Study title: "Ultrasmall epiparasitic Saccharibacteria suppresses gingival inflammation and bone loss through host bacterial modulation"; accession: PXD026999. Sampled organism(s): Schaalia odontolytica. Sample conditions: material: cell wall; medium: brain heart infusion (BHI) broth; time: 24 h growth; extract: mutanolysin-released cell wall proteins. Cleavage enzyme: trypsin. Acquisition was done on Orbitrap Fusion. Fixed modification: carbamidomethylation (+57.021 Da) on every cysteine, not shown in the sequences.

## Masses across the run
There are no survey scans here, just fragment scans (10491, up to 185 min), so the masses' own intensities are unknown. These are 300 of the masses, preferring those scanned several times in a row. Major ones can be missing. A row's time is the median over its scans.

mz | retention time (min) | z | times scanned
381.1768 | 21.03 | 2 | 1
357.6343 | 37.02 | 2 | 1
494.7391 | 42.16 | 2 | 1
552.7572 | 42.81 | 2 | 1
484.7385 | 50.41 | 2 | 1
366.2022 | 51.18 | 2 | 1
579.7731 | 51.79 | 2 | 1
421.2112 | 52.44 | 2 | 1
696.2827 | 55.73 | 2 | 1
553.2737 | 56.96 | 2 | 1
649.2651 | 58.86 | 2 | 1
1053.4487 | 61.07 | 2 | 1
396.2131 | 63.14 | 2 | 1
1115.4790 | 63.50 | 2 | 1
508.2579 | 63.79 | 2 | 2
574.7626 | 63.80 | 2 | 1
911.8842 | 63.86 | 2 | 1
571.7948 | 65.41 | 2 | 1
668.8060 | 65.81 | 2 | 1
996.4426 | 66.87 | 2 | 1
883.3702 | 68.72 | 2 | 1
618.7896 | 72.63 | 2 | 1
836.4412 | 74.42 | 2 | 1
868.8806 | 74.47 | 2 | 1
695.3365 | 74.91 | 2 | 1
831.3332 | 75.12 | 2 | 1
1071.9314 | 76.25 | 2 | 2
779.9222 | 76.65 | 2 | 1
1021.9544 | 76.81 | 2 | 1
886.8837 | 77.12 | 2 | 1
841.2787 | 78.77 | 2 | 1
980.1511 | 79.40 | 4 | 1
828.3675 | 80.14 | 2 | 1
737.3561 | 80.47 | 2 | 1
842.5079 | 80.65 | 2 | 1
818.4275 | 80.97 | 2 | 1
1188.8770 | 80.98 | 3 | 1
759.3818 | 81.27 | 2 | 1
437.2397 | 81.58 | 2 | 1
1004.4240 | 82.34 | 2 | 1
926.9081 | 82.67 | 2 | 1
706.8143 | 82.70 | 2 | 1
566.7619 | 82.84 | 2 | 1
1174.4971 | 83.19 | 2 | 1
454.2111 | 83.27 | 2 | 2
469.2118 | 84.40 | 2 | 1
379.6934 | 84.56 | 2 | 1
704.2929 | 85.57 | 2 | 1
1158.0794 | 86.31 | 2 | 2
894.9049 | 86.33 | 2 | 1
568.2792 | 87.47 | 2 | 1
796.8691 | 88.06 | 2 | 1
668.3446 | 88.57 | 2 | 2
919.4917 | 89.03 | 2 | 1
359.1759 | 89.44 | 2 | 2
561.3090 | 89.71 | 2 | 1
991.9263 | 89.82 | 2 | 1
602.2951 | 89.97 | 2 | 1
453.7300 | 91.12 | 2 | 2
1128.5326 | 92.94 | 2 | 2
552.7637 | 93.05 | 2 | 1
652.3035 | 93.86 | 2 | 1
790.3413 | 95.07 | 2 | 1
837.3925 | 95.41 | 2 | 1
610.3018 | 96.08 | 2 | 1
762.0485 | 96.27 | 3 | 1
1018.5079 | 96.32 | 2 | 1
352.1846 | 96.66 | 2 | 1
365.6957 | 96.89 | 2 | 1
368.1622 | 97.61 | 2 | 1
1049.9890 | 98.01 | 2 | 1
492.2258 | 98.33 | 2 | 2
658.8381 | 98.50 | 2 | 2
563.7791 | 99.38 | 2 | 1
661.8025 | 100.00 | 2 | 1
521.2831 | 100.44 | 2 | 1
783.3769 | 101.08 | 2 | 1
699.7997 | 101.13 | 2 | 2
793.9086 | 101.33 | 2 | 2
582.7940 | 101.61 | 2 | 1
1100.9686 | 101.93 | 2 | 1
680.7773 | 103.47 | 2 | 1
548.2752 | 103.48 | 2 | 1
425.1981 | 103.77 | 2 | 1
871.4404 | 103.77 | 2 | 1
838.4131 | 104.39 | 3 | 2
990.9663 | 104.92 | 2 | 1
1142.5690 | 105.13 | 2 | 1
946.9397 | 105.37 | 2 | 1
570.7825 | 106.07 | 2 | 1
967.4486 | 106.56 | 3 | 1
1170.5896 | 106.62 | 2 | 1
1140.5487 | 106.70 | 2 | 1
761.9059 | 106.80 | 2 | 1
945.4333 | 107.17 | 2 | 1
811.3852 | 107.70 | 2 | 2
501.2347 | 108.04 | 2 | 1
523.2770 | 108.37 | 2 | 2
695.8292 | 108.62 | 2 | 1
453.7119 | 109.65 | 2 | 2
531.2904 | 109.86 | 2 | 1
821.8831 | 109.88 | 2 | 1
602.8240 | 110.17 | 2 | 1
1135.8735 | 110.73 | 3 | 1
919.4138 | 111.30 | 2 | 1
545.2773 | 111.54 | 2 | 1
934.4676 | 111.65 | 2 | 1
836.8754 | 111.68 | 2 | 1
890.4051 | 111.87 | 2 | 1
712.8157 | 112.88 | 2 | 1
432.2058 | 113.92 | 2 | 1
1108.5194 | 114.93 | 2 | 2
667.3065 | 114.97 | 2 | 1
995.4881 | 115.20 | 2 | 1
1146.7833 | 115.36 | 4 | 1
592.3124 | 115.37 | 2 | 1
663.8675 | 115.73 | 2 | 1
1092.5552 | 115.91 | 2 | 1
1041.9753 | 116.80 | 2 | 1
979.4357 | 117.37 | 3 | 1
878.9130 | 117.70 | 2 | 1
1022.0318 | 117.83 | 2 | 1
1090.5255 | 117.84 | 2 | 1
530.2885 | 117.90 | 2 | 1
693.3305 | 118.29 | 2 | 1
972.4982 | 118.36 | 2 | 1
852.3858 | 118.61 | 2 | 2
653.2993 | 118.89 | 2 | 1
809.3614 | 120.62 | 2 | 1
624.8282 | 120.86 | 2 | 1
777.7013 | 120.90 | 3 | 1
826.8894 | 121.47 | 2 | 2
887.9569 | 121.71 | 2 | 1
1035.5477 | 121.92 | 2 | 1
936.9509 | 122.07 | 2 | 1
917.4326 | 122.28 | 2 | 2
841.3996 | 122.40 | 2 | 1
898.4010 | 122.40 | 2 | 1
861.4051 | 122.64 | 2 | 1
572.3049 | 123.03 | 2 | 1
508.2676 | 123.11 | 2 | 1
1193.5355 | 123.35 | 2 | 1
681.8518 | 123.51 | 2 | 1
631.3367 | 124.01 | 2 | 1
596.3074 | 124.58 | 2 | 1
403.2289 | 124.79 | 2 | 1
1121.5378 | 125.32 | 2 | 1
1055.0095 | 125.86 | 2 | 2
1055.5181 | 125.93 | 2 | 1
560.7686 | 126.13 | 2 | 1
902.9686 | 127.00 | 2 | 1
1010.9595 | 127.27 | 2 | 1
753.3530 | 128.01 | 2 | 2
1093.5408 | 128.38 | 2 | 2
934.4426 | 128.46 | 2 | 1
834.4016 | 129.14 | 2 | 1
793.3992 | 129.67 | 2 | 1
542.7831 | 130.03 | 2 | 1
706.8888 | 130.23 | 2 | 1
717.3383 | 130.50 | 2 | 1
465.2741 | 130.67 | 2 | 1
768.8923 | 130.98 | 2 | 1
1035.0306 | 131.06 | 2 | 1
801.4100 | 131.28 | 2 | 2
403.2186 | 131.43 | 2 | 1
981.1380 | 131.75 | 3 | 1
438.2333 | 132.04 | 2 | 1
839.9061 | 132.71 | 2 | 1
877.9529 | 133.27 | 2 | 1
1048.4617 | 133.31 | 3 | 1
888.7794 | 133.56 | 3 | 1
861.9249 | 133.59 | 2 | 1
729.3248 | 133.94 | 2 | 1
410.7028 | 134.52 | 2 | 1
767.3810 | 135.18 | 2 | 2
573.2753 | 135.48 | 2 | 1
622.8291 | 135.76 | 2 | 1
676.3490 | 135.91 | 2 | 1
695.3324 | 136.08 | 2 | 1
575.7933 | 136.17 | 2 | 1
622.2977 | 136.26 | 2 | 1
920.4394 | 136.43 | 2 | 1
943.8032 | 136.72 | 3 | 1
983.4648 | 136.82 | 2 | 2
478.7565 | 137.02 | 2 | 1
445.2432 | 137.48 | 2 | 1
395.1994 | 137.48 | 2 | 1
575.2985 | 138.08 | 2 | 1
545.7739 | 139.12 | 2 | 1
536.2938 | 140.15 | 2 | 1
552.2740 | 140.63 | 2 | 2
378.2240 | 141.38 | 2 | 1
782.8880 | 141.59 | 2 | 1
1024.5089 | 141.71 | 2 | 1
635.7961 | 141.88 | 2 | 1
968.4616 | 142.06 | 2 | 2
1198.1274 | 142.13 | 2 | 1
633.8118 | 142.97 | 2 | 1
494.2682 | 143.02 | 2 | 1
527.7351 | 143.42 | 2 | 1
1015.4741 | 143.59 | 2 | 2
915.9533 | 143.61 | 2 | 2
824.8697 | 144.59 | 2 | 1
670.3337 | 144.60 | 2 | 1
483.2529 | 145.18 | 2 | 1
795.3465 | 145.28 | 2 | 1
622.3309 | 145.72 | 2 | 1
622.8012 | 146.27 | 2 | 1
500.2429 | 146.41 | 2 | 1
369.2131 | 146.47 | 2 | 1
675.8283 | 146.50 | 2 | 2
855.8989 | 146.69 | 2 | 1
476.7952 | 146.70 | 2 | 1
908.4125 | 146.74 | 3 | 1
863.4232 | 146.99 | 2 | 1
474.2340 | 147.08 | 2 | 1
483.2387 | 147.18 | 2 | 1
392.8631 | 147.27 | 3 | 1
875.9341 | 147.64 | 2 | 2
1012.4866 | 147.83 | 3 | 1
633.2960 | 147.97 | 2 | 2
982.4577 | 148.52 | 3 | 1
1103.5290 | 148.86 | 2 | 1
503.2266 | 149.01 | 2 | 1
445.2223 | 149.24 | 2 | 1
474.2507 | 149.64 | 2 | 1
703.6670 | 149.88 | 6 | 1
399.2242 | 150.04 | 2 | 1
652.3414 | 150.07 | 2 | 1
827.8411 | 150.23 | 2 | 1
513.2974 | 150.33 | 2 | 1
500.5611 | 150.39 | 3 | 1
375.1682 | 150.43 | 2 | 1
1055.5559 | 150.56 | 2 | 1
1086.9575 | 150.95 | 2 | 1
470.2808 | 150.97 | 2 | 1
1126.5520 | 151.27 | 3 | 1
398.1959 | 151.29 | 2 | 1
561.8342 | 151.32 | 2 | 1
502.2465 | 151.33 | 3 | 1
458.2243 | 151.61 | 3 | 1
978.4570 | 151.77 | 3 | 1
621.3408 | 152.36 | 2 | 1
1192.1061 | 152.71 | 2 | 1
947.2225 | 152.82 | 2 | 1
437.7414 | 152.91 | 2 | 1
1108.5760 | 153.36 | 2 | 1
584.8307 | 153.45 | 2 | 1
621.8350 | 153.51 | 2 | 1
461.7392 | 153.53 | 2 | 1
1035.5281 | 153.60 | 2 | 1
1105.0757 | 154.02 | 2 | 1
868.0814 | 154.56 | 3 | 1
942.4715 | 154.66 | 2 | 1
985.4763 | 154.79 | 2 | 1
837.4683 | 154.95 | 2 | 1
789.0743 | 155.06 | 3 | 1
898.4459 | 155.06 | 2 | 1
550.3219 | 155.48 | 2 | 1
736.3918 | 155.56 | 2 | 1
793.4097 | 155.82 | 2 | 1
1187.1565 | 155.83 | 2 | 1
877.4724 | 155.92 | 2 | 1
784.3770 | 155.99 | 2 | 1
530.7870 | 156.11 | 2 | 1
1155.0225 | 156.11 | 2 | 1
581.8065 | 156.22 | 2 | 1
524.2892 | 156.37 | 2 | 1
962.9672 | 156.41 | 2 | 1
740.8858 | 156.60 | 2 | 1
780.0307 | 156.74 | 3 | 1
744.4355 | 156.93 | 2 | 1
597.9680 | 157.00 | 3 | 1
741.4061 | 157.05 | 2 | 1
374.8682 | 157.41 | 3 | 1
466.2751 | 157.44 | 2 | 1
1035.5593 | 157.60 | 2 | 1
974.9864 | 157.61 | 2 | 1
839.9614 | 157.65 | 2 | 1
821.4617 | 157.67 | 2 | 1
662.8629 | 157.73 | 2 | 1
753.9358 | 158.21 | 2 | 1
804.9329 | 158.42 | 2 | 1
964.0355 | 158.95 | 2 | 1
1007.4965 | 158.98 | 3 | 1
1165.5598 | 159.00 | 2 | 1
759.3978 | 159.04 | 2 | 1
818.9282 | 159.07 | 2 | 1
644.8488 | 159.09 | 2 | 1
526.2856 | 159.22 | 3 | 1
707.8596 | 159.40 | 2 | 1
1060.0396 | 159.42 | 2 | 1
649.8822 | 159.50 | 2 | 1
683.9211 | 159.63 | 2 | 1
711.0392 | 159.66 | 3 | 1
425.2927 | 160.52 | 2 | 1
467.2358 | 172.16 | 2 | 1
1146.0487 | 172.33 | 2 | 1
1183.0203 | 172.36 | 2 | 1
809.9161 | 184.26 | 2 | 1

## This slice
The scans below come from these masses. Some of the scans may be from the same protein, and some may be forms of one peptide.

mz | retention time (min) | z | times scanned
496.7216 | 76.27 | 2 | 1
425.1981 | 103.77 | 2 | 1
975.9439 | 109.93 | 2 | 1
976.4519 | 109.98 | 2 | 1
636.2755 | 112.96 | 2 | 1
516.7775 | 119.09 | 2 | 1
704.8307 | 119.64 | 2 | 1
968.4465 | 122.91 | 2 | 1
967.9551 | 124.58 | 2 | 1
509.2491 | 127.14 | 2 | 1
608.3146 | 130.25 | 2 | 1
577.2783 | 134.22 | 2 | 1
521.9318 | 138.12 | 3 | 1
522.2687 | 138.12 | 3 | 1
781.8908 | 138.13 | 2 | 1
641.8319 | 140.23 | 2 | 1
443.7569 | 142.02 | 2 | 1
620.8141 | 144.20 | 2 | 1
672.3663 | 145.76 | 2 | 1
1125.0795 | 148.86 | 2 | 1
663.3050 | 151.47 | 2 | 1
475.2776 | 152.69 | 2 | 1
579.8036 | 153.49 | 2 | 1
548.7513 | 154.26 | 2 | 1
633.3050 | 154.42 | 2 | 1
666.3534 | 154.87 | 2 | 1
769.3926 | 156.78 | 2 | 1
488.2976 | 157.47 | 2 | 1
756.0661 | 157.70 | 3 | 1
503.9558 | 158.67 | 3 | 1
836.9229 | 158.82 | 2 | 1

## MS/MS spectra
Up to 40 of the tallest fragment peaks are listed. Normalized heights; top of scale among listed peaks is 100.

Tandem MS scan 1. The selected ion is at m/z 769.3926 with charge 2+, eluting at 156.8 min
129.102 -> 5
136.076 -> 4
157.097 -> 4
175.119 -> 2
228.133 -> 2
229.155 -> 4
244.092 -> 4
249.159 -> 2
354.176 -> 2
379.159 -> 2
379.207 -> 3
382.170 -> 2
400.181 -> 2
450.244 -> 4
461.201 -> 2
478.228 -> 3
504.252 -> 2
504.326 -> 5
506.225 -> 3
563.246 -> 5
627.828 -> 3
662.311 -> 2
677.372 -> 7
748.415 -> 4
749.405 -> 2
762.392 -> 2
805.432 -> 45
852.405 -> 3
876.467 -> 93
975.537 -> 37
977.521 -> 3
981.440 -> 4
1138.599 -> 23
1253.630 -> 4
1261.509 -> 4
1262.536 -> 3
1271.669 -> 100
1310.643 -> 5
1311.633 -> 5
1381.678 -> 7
Peak annotations: 175.119 y1 +R, 379.207 y3 +GF, 450.244 y4 +A, 677.372 y6 +NL, 748.415 y7 +A, 805.432 y8 +G, 876.467 y9 +A, 975.537 y10 +V, 1138.599 y11 +Y, 1253.630 y12 +D, 1310.643 y13 +G, 1381.678 y14 +A, 157.097 b2 +GV, 228.133 b3 +A, 400.181 b5 +GD, 563.246 b6 +Y, 662.311 b7 +V, 382.170 b5-H2O, 129.102 a2, 244.092 internal AGD, 136.076 immonium Y
Best hit: GVAGDYVAGANLAGFR
Reliability: confident
From: Glutamate dehydrogenase (APY09_00055, A0A0V8RXL9)

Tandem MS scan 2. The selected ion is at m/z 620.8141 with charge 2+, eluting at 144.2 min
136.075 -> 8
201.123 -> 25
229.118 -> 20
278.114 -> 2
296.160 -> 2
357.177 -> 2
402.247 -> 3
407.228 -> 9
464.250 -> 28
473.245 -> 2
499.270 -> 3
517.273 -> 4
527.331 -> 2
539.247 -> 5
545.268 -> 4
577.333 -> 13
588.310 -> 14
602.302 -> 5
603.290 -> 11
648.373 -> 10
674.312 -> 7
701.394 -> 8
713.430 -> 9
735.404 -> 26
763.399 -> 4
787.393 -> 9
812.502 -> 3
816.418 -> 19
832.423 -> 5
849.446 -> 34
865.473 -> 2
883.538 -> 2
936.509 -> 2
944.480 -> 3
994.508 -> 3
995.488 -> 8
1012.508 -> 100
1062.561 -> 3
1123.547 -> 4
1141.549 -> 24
Peak annotations: 407.228 y3 +PYK, 464.250 y4 +G, 577.333 y5 +L, 648.373 y6 +A, 735.404 y7 +S, 849.446 y8 +N, 1012.508 y9 +Y, 1141.549 y10 +E, 229.118 b2 +VE, 832.423 y8-NH3, 995.488 y9-NH3, 1123.547 y10-H2O, 201.123 a2, 278.114 internal YN, 136.075 immonium Y
Best hit: VEYNSALGPYK
Reliability: confident
From: Glutamate dehydrogenase (APY09_00055, A0A0V8RXL9)

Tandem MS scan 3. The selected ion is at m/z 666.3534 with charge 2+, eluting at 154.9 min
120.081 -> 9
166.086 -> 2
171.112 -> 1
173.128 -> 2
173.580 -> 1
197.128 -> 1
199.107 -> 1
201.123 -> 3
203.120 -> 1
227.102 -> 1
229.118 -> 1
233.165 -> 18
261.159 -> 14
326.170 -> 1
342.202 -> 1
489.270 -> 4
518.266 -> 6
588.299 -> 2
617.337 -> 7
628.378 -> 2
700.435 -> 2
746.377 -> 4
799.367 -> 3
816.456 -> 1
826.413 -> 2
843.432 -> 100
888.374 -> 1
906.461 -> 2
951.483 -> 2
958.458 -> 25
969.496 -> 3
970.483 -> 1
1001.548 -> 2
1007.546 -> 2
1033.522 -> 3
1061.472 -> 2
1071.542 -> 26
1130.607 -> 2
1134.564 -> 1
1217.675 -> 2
Peak annotations: 518.266 y5, 617.337 y6 +V, 746.377 y7 +E, 843.432 y8 +P, 958.458 y9 +D, 1071.542 y10 +L, 261.159 b2 +FL, 489.270 b4 +LD, 233.165 a2, 173.128 internal VT-CO, 199.107 internal PE-CO, 201.123 internal VT, 227.102 internal PE, 229.118 internal LD, 326.170 internal LDP, 342.202 internal LLD, 120.081 immonium F
Best hit: FLLDPEVTNAGR
Reliability: confident
From: FHA domain-containing protein (APY09_07820, A0A0V8RR71)

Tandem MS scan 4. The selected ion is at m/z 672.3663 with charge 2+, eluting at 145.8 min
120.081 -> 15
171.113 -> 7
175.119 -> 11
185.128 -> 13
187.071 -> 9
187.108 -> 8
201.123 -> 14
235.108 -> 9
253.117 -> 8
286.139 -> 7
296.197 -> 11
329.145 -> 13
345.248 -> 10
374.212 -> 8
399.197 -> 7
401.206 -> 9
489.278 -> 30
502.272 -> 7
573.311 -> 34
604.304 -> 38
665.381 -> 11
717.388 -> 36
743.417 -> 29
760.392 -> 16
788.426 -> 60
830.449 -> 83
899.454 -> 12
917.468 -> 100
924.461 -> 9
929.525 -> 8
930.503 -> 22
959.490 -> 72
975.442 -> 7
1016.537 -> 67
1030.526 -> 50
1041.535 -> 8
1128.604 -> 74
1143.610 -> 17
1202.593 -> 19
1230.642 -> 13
Peak annotations: 175.119 y1 +R, 374.212 y3 +AQ, 502.272 y4 +Q, 573.311 y5 +A, 743.417 y7 +AV, 830.449 y8 +S, 959.490 y9 +E, 1030.526 y10 +A, 1143.610 y11 +L, 1230.642 y12 +S, 201.123 b2 +IS, 296.197 b3-H2O, 399.197 internal AQAQ
Best hit: ISLAESAVAQAQR
Reliability: confident
From: TPM domain-containing protein (APY09_01230, A0A0V8RY64)

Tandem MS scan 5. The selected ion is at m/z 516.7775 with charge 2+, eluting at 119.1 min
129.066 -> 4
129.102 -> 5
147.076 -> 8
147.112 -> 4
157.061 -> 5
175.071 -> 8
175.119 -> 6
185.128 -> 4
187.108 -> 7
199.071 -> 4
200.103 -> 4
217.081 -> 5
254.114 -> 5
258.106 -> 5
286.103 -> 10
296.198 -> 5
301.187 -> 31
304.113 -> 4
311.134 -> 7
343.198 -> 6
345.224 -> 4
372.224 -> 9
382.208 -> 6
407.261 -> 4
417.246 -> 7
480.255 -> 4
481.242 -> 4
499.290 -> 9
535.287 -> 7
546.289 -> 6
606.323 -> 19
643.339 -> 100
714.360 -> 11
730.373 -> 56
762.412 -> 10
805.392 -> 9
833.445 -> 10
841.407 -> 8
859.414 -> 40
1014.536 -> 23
Peak annotations: 147.112 y1 +K, 301.187 y3 +PG, 372.224 y4 +A, 535.287 y5 +Y, 606.323 y6 +A, 762.412 y8 +GV, 833.445 y9 +A, 200.103 b2 +QA, 129.102 y1-H2O, 187.108 y2-NH3, 254.114 b3-NH3, 311.134 b4-NH3, 480.255 b6-H2O, 481.242 b6-NH3, 714.360 b8-H2O
Best hit: QAAGVAYAPGK
Reliability: confident
From: Glutamate dehydrogenase (APY09_00055, A0A0V8RXL9)

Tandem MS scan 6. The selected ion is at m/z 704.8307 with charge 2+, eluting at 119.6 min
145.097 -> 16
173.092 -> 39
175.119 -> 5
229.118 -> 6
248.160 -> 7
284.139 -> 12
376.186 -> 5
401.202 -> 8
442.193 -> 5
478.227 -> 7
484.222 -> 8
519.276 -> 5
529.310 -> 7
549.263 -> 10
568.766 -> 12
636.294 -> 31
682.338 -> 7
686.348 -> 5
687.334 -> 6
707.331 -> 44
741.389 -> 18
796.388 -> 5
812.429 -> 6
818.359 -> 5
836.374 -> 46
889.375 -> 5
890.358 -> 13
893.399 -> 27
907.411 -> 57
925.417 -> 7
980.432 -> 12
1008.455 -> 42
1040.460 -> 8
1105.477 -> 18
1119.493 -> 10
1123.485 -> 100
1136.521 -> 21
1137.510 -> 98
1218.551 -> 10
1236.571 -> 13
Peak annotations: 175.119 y1 +R, 478.227 y4 +STD, 549.263 y5 +A, 636.294 y6 +S, 707.331 y7 +A, 836.374 y8 +E, 907.411 y9 +A, 1008.455 y10 +T, 1123.485 y11 +D, 1236.571 y12 +I, 173.092 b2 +TA, 401.202 b4 +ID, 818.359 y8-H2O, 1105.477 y11-H2O, 1218.551 y12-H2O, 145.097 a2, 229.118 internal ID
Best hit: TAIDTAEASASTDR
Reliability: likely
Competing matches: TALDTAEASASTDR - unlikely
Mass alone cannot separate the I and L versions.
From: TPM domain-containing protein (APY09_01230, A0A0V8RY64)

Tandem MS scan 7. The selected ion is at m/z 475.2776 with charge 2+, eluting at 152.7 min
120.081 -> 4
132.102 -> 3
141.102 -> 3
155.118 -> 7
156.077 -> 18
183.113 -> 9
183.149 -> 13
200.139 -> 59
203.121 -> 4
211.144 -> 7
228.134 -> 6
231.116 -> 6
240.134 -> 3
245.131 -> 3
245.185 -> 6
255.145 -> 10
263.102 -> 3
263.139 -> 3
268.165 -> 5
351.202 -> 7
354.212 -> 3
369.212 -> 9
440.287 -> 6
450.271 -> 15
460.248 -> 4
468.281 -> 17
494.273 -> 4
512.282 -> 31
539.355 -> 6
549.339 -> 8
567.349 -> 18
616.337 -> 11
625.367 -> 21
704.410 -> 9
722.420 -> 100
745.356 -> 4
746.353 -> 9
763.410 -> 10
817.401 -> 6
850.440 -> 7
Peak annotations: 156.077 y1 +H, 255.145 y2 +V, 354.212 y3 +V, 512.282 y5 +GT, 625.367 y6 +L, 722.420 y7 +P, 228.134 b2 +NI, 494.273 y5-H2O, 704.410 y7-H2O, 200.139 a2, 183.149 internal IP-CO, 211.144 internal IP, 268.165 internal PLG, 369.212 internal PLGT, 468.281 internal PLGTV, 567.349 internal PLGTVV
Best hit: NIPLGTVVH
Reliability: confident
From: Large ribosomal subunit protein uL2 (rplB, A0A0V8RY77)

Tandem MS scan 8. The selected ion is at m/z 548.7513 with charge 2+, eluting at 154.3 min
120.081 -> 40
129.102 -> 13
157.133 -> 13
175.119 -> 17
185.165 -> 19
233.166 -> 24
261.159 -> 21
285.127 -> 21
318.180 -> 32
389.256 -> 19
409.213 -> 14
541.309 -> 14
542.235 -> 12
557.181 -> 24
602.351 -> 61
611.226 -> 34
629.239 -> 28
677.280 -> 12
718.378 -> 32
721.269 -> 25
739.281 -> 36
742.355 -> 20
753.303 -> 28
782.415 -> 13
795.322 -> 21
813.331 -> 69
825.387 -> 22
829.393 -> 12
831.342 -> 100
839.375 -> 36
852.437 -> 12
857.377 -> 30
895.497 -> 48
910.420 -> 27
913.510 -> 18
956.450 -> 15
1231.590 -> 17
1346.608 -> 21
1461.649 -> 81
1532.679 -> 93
Peak annotations: 839.375 y7, 910.420 y8 +A, 129.102 y1-H2O, 120.081 immonium F
Best hit: WAFEETDAK
Reliability: possible
From: Glutamate dehydrogenase (APY09_00055, A0A0V8RXL9), if the peptide is right

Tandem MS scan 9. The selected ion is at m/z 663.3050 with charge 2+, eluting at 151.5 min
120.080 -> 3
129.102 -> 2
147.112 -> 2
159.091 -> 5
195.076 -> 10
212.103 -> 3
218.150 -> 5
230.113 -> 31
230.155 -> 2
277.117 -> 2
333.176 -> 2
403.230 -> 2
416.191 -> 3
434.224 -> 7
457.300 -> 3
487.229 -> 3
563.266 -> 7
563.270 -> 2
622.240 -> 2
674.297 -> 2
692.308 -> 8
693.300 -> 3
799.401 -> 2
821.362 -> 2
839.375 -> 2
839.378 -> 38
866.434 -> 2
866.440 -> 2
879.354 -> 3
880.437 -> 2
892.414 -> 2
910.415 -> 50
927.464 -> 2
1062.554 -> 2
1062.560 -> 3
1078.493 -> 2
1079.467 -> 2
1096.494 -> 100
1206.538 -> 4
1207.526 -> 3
Peak annotations: 147.112 y1 +K, 218.150 y2 +A, 333.176 y3 +D, 434.224 y4 +T, 563.266 y5 +E, 692.308 y6 +E, 839.378 y7 +F, 910.415 y8 +A, 1096.494 y9 +W, 230.113 b2 +TQ, 416.191 b3 +W, 487.229 b4 +A, 129.102 y1-H2O, 674.297 y6-H2O, 821.362 y7-H2O, 1079.467 y9-NH3, 1206.538 y10-H2O, 1207.526 y10-NH3, 212.103 b2-H2O, 277.117 internal FE, 120.080 immonium F, 159.091 immonium W
Best hit: TQWAFEETDAK
Reliability: confident
From: Glutamate dehydrogenase (APY09_00055, A0A0V8RXL9)

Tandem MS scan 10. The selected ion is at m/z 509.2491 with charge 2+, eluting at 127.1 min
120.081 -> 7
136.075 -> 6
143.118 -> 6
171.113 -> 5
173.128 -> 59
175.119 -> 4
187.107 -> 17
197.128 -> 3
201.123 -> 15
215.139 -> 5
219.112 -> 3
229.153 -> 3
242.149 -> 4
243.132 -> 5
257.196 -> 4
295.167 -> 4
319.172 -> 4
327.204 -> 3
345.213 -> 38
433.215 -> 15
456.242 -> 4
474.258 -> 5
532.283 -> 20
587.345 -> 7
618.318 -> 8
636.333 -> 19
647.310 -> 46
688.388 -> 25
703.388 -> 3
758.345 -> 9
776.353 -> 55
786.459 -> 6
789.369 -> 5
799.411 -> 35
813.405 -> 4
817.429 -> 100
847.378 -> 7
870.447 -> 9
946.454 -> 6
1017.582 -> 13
Peak annotations: 175.119 y1 +R, 319.172 y3 +SG, 433.215 y4 +N, 532.283 y5 +V, 647.310 y6 +D, 776.353 y7 +E, 946.454 y9 +GL, 242.149 b3 +AGL, 758.345 y7-H2O
Best hit: AGLEDVNSGR
Reliability: probable
From: Sugar ABC transporter ATP-binding protein (ugpC, A0A0V8RYC3)

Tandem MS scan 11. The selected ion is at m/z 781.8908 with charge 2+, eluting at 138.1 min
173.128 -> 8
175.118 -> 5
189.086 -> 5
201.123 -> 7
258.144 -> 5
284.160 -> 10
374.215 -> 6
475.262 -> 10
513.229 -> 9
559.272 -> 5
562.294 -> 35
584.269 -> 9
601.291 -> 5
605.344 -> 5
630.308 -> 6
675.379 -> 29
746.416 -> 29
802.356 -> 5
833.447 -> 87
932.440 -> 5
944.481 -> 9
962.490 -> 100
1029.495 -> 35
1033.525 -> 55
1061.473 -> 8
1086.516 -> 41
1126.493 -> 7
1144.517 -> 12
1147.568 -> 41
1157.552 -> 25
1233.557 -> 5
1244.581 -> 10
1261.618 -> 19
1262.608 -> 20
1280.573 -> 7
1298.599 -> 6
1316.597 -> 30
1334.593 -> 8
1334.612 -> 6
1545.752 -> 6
Peak annotations: 175.118 y1 +R, 374.215 y3 +AQ, 475.262 y4 +T, 562.294 y5 +S, 675.379 y6 +L, 746.416 y7 +A, 833.447 y8 +S, 962.490 y9 +E, 1033.525 y10 +A, 1147.568 y11 +N, 1261.618 y12 +N, 189.086 b2 +ST, 601.291 b6, 944.481 y9-H2O, 1244.581 y12-NH3, 284.160 b3-H2O, 513.229 b5-NH3, 584.269 b6-NH3, 173.128 internal LS-CO, 201.123 internal LS
Best hit: STLNNAESALSTAQR
Reliability: confident
From: TPM domain-containing protein (APY09_01230, A0A0V8RY64)

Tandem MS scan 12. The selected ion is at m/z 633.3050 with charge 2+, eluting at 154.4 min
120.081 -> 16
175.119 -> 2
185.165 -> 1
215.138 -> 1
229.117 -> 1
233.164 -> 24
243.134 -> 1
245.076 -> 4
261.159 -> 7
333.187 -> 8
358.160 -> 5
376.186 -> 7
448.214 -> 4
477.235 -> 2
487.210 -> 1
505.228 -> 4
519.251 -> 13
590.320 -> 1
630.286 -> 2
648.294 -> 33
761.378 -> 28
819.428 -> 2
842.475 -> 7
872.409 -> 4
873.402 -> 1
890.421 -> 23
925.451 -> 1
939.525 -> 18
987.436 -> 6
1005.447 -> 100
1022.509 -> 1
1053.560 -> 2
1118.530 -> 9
Peak annotations: 175.119 y1 +R, 333.187 y3 +SA, 448.214 y4 +D, 519.251 y5 +A, 648.294 y6 +E, 761.378 y7 +L, 890.421 y8 +E, 1005.447 y9 +D, 1118.530 y10 +L, 261.159 b2 +FL, 376.186 b3 +D, 505.228 b4 +E, 630.286 y6-H2O, 872.409 y8-H2O, 987.436 y9-H2O, 233.164 a2, 477.235 a4, 215.138 internal EL-CO, 229.117 internal LD, 243.134 internal EL, 245.076 internal DE, 358.160 internal LDE, 120.081 immonium F
Best hit: FLDELEADSAR
Reliability: confident
From: ATP synthase subunit b (atpF, A0A2I1I0T5)

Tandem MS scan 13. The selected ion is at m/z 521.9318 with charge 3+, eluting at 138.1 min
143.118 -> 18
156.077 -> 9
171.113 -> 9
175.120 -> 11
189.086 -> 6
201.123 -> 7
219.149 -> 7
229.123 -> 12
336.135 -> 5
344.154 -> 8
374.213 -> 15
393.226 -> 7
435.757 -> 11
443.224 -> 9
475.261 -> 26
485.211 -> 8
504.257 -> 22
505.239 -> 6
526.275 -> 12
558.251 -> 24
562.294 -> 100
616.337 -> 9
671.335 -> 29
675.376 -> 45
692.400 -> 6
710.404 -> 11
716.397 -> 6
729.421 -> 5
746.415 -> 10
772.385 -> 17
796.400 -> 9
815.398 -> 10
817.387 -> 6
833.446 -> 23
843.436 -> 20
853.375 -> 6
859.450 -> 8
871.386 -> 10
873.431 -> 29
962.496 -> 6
Peak annotations: 175.120 y1 +R, 374.213 y3 +AQ, 475.261 y4 +T, 562.294 y5 +S, 675.376 y6 +L, 746.415 y7 +A, 833.446 y8 +S, 962.496 y9 +E, 189.086 b2 +ST, 871.386 b9-NH3, 201.123 internal LS, 443.224 internal TLNN
Best hit: STLNNAESALSTAQR picked at isotope +1
Reliability: confident
From: TPM domain-containing protein (APY09_01230, A0A0V8RY64)

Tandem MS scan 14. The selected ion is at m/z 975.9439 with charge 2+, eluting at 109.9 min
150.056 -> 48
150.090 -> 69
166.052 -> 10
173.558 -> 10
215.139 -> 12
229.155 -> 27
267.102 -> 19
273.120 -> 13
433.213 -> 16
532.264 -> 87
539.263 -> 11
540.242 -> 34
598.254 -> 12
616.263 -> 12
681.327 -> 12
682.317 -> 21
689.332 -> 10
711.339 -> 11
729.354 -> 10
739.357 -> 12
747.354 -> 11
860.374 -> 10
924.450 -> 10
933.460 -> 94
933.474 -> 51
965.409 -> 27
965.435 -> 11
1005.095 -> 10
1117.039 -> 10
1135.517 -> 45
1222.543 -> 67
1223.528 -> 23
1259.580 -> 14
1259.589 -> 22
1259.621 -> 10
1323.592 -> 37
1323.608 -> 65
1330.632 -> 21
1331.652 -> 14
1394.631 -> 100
Peak annotations: 433.213 y4, 689.332 y6 +QQ, 965.409 y8 +EM(+15.99), 1135.517 y10 +GL, 1222.543 y11 +S, 1323.592 y12 +T, 1394.631 y13 +A, 747.354 y14^2 +V, 273.120 b3 +ASN, 729.354 b9, 1259.589 y12-CH4SO, 1330.632 y13-CH4SO, 539.263 b7-H2O, 540.242 b7-NH3, 711.339 b9-H2O
Best hit: ASNAGGVATSGLEM(+15.99)QQNSGR
Reliability: probable
From: Glutamate dehydrogenase (APY09_00055, A0A0V8RXL9)

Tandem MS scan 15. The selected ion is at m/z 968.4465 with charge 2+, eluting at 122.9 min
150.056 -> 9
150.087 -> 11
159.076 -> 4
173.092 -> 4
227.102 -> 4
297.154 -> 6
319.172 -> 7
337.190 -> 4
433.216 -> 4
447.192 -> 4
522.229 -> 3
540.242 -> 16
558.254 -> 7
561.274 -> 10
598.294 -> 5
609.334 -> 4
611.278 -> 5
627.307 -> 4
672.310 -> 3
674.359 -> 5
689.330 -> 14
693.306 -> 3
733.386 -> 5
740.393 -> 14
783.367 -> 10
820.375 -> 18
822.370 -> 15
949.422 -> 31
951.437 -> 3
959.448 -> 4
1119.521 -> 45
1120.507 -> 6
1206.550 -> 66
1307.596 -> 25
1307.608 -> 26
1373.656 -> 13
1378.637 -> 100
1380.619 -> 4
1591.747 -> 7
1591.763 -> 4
Peak annotations: 319.172 y3 +SGR, 433.216 y4 +N, 561.274 y5 +Q, 689.330 y6 +Q, 820.375 y7 +M, 949.422 y8 +E, 1119.521 y10 +GL, 1206.550 y11 +S, 1307.596 y12 +T, 1378.637 y13 +A, 1591.747 y16 +GGV, 159.076 b2 +AS, 558.254 b7, 672.310 y6-NH3, 540.242 b7-H2O, 611.278 b8-H2O, 173.092 internal AT
Best hit: ASN(+0.98)AGGVATSGLEMQQNSGR
Reliability: confident
From: Glutamate dehydrogenase (APY09_00055, A0A0V8RXL9)

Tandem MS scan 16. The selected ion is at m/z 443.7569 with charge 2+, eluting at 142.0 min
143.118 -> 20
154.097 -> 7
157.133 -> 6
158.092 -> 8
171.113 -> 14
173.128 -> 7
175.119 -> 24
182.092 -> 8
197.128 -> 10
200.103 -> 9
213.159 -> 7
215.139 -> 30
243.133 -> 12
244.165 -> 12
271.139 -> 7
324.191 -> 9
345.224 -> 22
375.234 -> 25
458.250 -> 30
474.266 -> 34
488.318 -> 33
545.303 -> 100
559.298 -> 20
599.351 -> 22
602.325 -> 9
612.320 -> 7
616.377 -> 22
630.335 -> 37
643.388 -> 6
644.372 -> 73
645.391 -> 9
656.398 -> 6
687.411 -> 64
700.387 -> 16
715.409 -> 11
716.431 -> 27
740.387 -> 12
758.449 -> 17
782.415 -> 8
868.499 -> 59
Peak annotations: 175.119 y1 +R, 375.234 y3 +SL, 488.318 y4 +I, 616.377 y5 +Q, 687.411 y6 +A, 758.449 y7 +A, 200.103 b2 +QA, 271.139 b3 +A, 158.092 y1-NH3, 599.351 y5-NH3, 182.092 b2-H2O
Best hit: QAAQISLR
Reliability: probable
From: ATP synthase subunit b (atpF, A0A2I1I0T5)

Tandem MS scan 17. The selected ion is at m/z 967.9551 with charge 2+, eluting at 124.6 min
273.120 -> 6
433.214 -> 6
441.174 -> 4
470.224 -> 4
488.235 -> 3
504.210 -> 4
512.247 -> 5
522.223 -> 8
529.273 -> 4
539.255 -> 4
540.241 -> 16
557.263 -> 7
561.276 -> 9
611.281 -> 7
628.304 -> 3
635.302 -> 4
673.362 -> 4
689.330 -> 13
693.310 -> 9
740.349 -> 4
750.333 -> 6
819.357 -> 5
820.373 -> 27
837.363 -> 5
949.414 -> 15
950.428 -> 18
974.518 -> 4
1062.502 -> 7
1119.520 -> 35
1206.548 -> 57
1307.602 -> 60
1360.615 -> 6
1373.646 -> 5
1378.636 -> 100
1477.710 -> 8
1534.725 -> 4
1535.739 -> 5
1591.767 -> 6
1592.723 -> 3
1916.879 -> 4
Compared with scan 15, this peptide measures about 0.98 Da lighter. Shared peaks include scan 15's y6, y7, y8, y10, y11, y12, y13 and y16. Shifted by that mass: that scan's b7 to 557.263.
Peak annotations: 433.214 y4, 561.276 y5 +Q, 689.330 y6 +Q, 820.373 y7 +M, 949.414 y8 +E, 1062.502 y9 +L, 1119.520 y10 +G, 1206.548 y11 +S, 1307.602 y12 +T, 1378.636 y13 +A, 1477.710 y14 +V, 1534.725 y15 +G, 1591.767 y16 +G, 273.120 b3 +ASN, 557.263 b7, 628.304 b8 +A, 1360.615 y13-H2O, 441.174 b6-NH3, 539.255 b7-H2O, 540.241 b7-NH3, 611.281 b8-NH3, 529.273 a7, 1535.739 y15 iso1
Best hit: ASNAGGVATSGLEMQQNSGR
Reliability: confident
From: Glutamate dehydrogenase (APY09_00055, A0A0V8RXL9)

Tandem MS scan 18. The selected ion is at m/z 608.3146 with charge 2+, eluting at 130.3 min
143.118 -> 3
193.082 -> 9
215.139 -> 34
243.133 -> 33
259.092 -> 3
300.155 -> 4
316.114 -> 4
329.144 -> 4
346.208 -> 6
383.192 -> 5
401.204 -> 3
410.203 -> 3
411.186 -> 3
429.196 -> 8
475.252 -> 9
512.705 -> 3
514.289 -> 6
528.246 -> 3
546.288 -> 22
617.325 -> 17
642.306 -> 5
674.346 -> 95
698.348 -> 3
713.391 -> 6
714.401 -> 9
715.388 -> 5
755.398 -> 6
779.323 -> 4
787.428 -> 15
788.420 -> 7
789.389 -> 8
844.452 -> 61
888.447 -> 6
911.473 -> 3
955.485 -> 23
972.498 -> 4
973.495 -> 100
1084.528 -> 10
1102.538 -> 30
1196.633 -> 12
Peak annotations: 346.208 y3 +QAK, 475.252 y4 +E, 546.288 y5 +A, 617.325 y6 +A, 674.346 y7 +G, 787.428 y8 +L, 844.452 y9 +G, 973.495 y10 +E, 1102.538 y11 +E, 243.133 b2 +IE, 429.196 b4 +EG, 955.485 y10-H2O, 1084.528 y11-H2O, 411.186 b4-H2O, 215.139 a2, 401.204 a4, 259.092 internal EE, 300.155 internal EGL, 316.114 internal EEG, 329.144 internal AEQ
Best hit: IEEGLGAAEQAK
Reliability: confident
From: ATP synthase subunit b (atpF, A0A2I1I0T5)

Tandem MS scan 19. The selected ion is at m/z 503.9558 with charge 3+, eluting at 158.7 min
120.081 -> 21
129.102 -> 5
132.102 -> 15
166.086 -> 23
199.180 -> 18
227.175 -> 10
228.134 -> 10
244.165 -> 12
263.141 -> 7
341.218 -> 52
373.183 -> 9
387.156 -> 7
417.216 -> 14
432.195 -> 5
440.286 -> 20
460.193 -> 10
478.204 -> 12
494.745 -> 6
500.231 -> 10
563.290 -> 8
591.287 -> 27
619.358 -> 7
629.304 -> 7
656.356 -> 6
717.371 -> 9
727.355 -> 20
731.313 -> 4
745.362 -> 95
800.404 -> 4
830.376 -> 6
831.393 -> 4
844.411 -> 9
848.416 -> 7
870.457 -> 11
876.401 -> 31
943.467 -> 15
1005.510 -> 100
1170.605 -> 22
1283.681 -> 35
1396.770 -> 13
Peak annotations: 244.165 y2 +PK, 341.218 y3 +P, 440.286 y4 +V, 656.356 y6 +TD, 870.457 y8 +DV, 1170.605 y11 +GDK, 1283.681 y12 +I, 1396.770 y13 +L, 227.175 b2 +IL, 129.102 y1-H2O, 199.180 a2
Best hit: ILIGDKDVTDVPPK
Reliability: confident
From: Sugar ABC transporter ATP-binding protein (ugpC, A0A0V8RYC3)

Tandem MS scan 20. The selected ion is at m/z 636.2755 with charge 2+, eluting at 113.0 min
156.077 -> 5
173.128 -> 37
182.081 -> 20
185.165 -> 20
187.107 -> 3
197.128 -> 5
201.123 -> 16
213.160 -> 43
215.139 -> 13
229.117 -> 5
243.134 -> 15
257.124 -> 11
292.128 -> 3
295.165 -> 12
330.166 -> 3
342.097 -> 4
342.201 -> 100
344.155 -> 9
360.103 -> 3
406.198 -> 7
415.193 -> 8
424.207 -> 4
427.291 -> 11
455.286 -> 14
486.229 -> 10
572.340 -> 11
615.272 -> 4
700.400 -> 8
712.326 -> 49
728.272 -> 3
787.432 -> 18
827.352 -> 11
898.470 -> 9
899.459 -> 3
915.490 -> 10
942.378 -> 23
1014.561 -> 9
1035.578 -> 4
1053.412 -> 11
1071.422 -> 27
Peak annotations: 156.077 y1 +H, 257.124 y2 +T, 344.155 y3 +S, 415.193 y4 +A, 486.229 y5 +A, 615.272 y6 +E, 712.326 y7 +P, 827.352 y8 +D, 942.378 y9 +D, 1071.422 y10 +E, 201.123 b2 +SL, 330.166 b3 +E, 1053.412 y10-H2O, 173.128 a2, 360.103 internal EDD
Best hit: SLEDDPEAASTH
Reliability: confident
From: TPM domain-containing protein (APY09_01230, A0A0V8RY64)

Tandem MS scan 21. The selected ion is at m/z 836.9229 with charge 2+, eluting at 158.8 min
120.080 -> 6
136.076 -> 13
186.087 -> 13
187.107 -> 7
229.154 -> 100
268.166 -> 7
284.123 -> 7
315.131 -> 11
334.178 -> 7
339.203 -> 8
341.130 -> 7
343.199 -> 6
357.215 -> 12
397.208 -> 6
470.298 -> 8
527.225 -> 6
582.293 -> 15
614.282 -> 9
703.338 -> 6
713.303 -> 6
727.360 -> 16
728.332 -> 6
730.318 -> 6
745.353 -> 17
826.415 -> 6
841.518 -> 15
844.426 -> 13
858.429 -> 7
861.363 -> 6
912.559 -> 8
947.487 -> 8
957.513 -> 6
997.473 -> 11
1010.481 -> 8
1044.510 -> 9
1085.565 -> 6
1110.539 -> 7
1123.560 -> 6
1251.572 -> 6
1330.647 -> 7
Peak annotations: 229.154 y2 +PL, 343.199 y3 +N, 357.215 b4, 470.298 b5 +I, 844.426 b8 +MQD, 957.513 b9 +L, 1085.565 b11 +GA, 1330.647 b13 +NM, 268.166 b3-H2O, 339.203 b4-H2O, 826.415 b8-H2O, 186.087 internal AN
Best hit: LATAIMQDLGANMNPL
Reliability: probable
From: TPM domain-containing protein (APY09_01230, A0A0V8RY64)

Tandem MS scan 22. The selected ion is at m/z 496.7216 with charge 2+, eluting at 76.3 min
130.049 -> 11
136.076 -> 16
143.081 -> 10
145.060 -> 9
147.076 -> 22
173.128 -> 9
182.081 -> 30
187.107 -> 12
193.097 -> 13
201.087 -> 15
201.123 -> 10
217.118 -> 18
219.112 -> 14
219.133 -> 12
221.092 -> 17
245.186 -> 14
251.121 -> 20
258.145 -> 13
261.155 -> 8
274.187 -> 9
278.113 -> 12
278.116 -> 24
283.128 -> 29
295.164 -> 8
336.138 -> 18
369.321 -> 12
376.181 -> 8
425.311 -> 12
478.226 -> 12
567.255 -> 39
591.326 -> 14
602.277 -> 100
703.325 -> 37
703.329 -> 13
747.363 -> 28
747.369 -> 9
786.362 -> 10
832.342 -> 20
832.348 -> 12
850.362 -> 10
Peak annotations: 261.155 y3 +GGK, 376.181 y4 +D, 602.277 y6 +PE, 703.325 y7 +T, 850.362 y8 +M(+15.99), 143.081 b2 +AA, 187.107 y2-NH3, 786.362 y8-CH4SO, 832.348 y8-H2O
Best hit: AAM(+15.99)TPEDGGK
Reliability: confident
From: Sugar ABC transporter ATP-binding protein (ugpC, A0A0V8RYC3)

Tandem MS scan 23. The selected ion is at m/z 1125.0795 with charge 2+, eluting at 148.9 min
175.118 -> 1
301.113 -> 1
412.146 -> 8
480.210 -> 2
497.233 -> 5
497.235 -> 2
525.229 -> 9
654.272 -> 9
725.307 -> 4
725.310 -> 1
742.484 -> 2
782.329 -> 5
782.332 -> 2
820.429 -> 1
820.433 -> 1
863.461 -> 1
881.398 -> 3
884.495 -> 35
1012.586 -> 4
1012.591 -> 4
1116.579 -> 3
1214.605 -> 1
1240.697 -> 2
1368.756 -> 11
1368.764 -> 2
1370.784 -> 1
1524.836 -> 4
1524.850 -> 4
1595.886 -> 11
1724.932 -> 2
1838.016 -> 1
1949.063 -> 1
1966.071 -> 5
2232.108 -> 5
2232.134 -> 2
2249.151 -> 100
Peak annotations: 175.118 y1 +R, 884.495 y8, 1012.591 y9 +K, 1240.697 y11 +DI, 1368.756 y13 +GA, 1524.850 y15 +GV, 1595.886 y16 +A, 1724.932 y17 +E, 1838.016 y18 +I, 1966.071 y19 +Q, 412.146 b4, 525.229 b5 +I, 654.272 b6 +E, 725.310 b7 +A, 782.332 b8 +G, 881.398 b9 +V, 497.235 a5, 2249.151 precursor, 301.113 internal GDQ
Best hit: (-17.03)-QGDQIEAGVGADIKPGNSLQLR
Reliability: confident
From: Large ribosomal subunit protein uL2 (rplB, A0A0V8RY77)

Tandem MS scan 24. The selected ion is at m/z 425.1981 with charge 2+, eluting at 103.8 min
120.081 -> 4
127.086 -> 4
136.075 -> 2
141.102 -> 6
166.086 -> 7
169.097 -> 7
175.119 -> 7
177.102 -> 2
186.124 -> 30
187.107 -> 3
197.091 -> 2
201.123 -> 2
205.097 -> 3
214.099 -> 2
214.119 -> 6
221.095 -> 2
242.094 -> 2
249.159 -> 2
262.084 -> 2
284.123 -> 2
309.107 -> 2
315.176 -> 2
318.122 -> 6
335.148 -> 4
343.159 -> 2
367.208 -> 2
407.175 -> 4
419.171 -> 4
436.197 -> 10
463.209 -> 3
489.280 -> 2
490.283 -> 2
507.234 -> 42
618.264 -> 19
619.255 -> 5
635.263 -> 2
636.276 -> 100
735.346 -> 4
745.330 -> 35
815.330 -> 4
Peak annotations: 175.119 y1 +R, 335.148 y2 +C, 436.197 y3 +T, 507.234 y4 +A, 636.276 y5 +E, 735.346 y6 +V, 214.119 b2 +NV, 343.159 b3 +E, 318.122 y2-NH3, 419.171 y3-NH3, 618.264 y5-H2O, 619.255 y5-NH3, 197.091 b2-NH3, 186.124 a2, 262.084 internal TC
Best hit: NVEATCR
Reliability: confident
From: Large ribosomal subunit protein uL2 (rplB, A0A0V8RY77)

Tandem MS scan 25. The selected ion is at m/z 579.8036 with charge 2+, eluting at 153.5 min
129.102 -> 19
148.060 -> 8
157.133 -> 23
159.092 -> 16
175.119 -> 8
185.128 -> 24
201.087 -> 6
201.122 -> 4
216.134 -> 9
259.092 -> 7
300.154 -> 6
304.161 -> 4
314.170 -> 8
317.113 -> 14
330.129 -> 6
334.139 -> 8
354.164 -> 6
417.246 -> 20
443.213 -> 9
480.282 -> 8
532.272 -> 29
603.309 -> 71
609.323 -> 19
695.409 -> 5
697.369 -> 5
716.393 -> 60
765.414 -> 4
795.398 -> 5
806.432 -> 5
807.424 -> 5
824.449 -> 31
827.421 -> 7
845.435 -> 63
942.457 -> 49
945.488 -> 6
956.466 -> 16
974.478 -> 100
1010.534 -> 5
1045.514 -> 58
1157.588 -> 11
Peak annotations: 175.119 y1 +R, 304.161 y2 +E, 417.246 y3 +L, 532.272 y4 +D, 603.309 y5 +A, 716.393 y6 +L, 845.435 y7 +E, 974.478 y8 +E, 1045.514 y9 +A, 185.128 b2 +LA, 314.170 b3 +E, 443.213 b4 +E, 827.421 y7-H2O, 956.466 y8-H2O, 609.323 b6-H2O, 157.133 a2, 201.087 internal AE, 259.092 internal EE, 300.154 internal LAD, 330.129 internal AEE
Best hit: LAEELADLER
Reliability: confident
From: TPM domain-containing protein (APY09_01230, A0A0V8RY64)

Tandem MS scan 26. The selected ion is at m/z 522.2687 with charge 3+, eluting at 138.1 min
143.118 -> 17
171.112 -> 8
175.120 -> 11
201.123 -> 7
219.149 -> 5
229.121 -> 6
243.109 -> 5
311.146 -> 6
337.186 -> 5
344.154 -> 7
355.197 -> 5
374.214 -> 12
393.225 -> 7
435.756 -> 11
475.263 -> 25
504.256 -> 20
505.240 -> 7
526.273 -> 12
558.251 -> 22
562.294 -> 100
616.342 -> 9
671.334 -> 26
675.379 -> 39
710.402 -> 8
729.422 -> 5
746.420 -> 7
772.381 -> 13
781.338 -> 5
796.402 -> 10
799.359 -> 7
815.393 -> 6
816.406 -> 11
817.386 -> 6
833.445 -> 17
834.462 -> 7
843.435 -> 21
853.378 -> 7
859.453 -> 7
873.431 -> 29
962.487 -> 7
Peak annotations: 175.120 y1 +R, 374.214 y3 +AQ, 475.263 y4 +T, 562.294 y5 +S, 675.379 y6 +L, 746.420 y7 +A, 833.445 y8 +S, 962.487 y9 +E, 799.359 b8-H2O, 201.123 internal LS
Best hit: STLNNAESALSTAQR picked at isotope +2
Reliability: confident
From: TPM domain-containing protein (APY09_01230, A0A0V8RY64)

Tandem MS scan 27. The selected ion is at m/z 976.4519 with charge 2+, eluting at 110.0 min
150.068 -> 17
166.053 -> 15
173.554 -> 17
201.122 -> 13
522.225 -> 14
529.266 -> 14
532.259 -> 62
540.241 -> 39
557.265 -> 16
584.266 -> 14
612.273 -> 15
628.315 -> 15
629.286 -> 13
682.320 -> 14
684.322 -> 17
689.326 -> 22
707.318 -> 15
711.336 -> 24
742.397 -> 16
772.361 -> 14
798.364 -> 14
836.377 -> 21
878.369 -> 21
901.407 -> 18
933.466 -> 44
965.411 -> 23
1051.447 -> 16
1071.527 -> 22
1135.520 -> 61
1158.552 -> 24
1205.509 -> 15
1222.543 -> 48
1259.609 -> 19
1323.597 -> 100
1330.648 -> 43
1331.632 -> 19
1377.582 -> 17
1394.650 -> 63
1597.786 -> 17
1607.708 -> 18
Peak annotations: 689.326 y6, 836.377 y7 +M(+15.99), 965.411 y8 +E, 1135.520 y10 +GL, 1222.543 y11 +S, 1323.597 y12 +T, 1394.650 y13 +A, 557.265 b7, 628.315 b8 +A, 901.407 y8-CH4SO, 1158.552 y11-CH4SO, 1205.509 y11-NH3, 1377.582 y13-NH3, 540.241 b7-NH3, 711.336 b9-H2O, 798.364 b10-H2O
Best hit: ASNAGGVATSGLEM(+15.99)QQNSGR picked at isotope +1
Reliability: probable
From: Glutamate dehydrogenase (APY09_00055, A0A0V8RXL9)

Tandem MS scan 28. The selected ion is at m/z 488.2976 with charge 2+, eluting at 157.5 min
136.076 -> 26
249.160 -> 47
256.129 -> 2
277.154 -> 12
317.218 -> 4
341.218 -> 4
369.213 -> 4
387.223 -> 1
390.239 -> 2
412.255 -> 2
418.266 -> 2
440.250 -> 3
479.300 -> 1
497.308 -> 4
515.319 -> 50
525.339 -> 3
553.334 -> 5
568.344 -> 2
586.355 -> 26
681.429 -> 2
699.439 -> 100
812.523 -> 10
Peak annotations: 317.218 y3 +GLK, 418.266 y4 +T, 515.319 y5 +P, 586.355 y6 +A, 699.439 y7 +L, 812.523 y8 +I, 277.154 b2 +YI, 390.239 b3 +L, 497.308 y5-H2O, 568.344 y6-H2O, 681.429 y7-H2O, 341.218 y7-H2O^2, 249.160 a2, 256.129 internal PTG, 369.213 internal PTGL, 136.076 immonium Y
Best hit: YILAPTGLK
Reliability: confident
From: Large ribosomal subunit protein uL2 (rplB, A0A0V8RY77)

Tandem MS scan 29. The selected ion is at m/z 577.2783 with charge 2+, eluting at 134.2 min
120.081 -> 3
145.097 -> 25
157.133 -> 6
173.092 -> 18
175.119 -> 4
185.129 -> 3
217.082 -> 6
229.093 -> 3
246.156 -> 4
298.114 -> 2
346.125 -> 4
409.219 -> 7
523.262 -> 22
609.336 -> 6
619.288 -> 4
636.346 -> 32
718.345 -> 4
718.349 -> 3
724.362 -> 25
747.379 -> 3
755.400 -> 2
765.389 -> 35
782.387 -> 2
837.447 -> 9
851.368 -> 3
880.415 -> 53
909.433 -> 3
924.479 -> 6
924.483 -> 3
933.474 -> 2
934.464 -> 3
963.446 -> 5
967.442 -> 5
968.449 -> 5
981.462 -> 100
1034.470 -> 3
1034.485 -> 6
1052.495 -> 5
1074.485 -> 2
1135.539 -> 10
Peak annotations: 175.119 y1 +R, 246.156 y2 +A, 409.219 y3 +Y, 523.262 y4 +N, 636.346 y5 +L, 765.389 y6 +E, 880.415 y7 +D, 981.462 y8 +T, 1052.495 y9 +A, 173.092 b2 +TA, 747.379 y6-H2O, 963.446 y8-H2O, 1034.485 y9-H2O, 145.097 a2, 217.082 internal TD, 346.125 internal TDE
Best hit: TATDELNYAR
Reliability: confident
From: TPM domain-containing protein (APY09_01230, A0A0V8RY64)

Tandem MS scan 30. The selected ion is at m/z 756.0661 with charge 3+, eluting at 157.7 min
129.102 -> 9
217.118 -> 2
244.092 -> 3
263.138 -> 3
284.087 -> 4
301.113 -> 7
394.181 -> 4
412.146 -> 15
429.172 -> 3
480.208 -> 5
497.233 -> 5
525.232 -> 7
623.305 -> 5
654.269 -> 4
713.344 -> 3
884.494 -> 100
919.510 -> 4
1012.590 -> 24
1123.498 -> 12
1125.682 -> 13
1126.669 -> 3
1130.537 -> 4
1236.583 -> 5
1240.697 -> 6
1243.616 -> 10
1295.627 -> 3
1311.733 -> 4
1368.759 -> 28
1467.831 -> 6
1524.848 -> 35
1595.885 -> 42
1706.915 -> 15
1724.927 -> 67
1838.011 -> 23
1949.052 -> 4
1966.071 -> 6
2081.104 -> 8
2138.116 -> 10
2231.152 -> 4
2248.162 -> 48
Relative to scan 23, this peptide measures about 17.03 Da heavier. Shared peaks include scan 23's y9, y11, y13, y15, y16, y17, y18 and y19. Shifted by that mass: that scan's b4 to 429.172.
Peak annotations: 884.494 y8, 1012.590 y9 +K, 1125.682 y10 +I, 1240.697 y11 +D, 1311.733 y12 +A, 1368.759 y13 +G, 1467.831 y14 +V, 1524.848 y15 +G, 1595.885 y16 +A, 1724.927 y17 +E, 1838.011 y18 +I, 919.510 y18^2, 1966.071 y19 +Q, 2081.104 y20 +D, 2138.116 y21 +G, 301.113 b3 +QGD, 429.172 b4 +Q, 1706.915 y17-H2O, 1949.052 y19-NH3, 284.087 b3-NH3, 412.146 b4-NH3, 525.232 b5-NH3, 654.269 b6-NH3, 1123.498 b12-H2O, 1236.583 b13-H2O, 244.092 internal DQ
Best hit: QGDQIEAGVGADIKPGNSLQLR
Reliability: confident
From: Large ribosomal subunit protein uL2 (rplB, A0A0V8RY77)

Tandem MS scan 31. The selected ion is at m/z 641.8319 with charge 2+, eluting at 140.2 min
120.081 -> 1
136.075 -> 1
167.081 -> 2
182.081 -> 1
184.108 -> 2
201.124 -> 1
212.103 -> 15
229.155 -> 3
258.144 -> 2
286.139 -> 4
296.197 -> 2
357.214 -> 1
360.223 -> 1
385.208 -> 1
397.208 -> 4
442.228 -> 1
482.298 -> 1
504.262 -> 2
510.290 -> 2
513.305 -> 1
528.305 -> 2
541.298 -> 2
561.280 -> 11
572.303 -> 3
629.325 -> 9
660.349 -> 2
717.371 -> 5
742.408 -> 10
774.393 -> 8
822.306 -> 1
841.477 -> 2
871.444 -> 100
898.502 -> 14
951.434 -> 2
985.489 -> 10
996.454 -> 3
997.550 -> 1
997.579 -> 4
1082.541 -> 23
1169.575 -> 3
Peak annotations: 504.262 y4, 561.280 y5 +G, 660.349 y6 +V, 717.371 y7 +G, 774.393 y8 +G, 871.444 y9 +P, 985.489 y10 +N, 1082.541 y11 +P, 1169.575 y12 +S, 201.124 b2 +LS, 184.108 internal PN-CO, 212.103 internal PN
Best hit: LSPNPGGVGPMTR
Reliability: confident
From: Bifunctional protein FolD (folD, A0A2X0VDM4)

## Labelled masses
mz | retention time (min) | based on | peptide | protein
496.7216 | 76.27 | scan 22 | AAM(+15.99)TPEDGGK | ugpC
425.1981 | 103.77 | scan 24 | NVEATCR | rplB
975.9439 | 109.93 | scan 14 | ASNAGGVATSGLEM(+15.99)QQNSGR | Glutamate dehydrogenase (A0A0V8RXL9)
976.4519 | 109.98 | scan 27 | ASNAGGVATSGLEM(+15.99)QQNSGR picked at isotope +1 | Glutamate dehydrogenase (A0A0V8RXL9)
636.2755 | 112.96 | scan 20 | SLEDDPEAASTH | TPM domain-containing protein (A0A0V8RY64)
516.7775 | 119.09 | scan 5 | QAAGVAYAPGK | Glutamate dehydrogenase (A0A0V8RXL9)
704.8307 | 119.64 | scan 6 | TAIDTAEASASTDR (I or L uncertain) | TPM domain-containing protein (A0A0V8RY64)
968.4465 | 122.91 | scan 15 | ASN(+0.98)AGGVATSGLEMQQNSGR | Glutamate dehydrogenase (A0A0V8RXL9)
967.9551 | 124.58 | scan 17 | ASNAGGVATSGLEMQQNSGR | Glutamate dehydrogenase (A0A0V8RXL9)
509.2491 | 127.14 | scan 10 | AGLEDVNSGR | ugpC
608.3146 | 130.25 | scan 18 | IEEGLGAAEQAK | atpF
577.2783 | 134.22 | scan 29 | TATDELNYAR | TPM domain-containing protein (A0A0V8RY64)
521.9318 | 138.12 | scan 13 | STLNNAESALSTAQR picked at isotope +1 | TPM domain-containing protein (A0A0V8RY64)
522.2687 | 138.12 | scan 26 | STLNNAESALSTAQR picked at isotope +2 | TPM domain-containing protein (A0A0V8RY64)
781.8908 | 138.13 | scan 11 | STLNNAESALSTAQR | TPM domain-containing protein (A0A0V8RY64)
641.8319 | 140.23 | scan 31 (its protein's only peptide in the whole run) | LSPNPGGVGPMTR | folD (rests on one peptide)
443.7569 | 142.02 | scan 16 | QAAQISLR | atpF
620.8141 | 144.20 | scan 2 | VEYNSALGPYK | Glutamate dehydrogenase (A0A0V8RXL9)
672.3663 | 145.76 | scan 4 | ISLAESAVAQAQR | TPM domain-containing protein (A0A0V8RY64)
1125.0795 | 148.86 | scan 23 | (-17.03)-QGDQIEAGVGADIKPGNSLQLR | rplB
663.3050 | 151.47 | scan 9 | TQWAFEETDAK | Glutamate dehydrogenase (A0A0V8RXL9)
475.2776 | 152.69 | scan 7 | NIPLGTVVH | rplB
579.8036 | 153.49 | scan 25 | LAEELADLER | TPM domain-containing protein (A0A0V8RY64)
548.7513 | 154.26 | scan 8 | WAFEETDAK (uncertain) | Glutamate dehydrogenase (A0A0V8RXL9), if the peptide is right
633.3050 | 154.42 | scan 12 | FLDELEADSAR | atpF
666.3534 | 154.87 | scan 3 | FLLDPEVTNAGR | FHA domain-containing protein (A0A0V8RR71)
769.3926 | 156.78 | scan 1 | GVAGDYVAGANLAGFR | Glutamate dehydrogenase (A0A0V8RXL9)
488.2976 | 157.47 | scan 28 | YILAPTGLK | rplB
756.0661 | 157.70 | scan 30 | QGDQIEAGVGADIKPGNSLQLR | rplB
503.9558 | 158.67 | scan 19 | ILIGDKDVTDVPPK | ugpC
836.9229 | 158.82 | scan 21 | LATAIMQDLGANMNPL | TPM domain-containing protein (A0A0V8RY64)

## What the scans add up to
- Scans 1, 2, 5, 9, 14, 15, 17 and 27: 5 peptides of Glutamate dehydrogenase (APY09_00055, A0A0V8RXL9). These scans cover residues 88-98, 365-406 and 426-441 of its 453 residues. Scan 8 may belong here too.
- Scans 4, 6, 11, 13, 20, 21, 25, 26 and 29: 7 peptides of TPM domain-containing protein (APY09_01230, A0A0V8RY64). These scans cover residues 262-271, 315-330, 358-367, 403-416, 541-553 and 568-594 of its 698 residues.
- Scans 7, 23, 24, 28 and 30: 4 peptides of Large ribosomal subunit protein uL2 (rplB, A0A0V8RY77). These scans cover residues 104-143 and 184-190 of its 278 residues.
- Scans 10, 19 and 22: 3 peptides of Sugar ABC transporter ATP-binding protein (ugpC, A0A0V8RYC3). These scans cover residues 52-75 and 268-277 of its 376 residues.
- Scans 12, 16 and 18: 3 peptides of ATP synthase subunit b (atpF, A0A2I1I0T5). These scans cover residues 58-69, 132-139 and 171-181 of its 186 residues.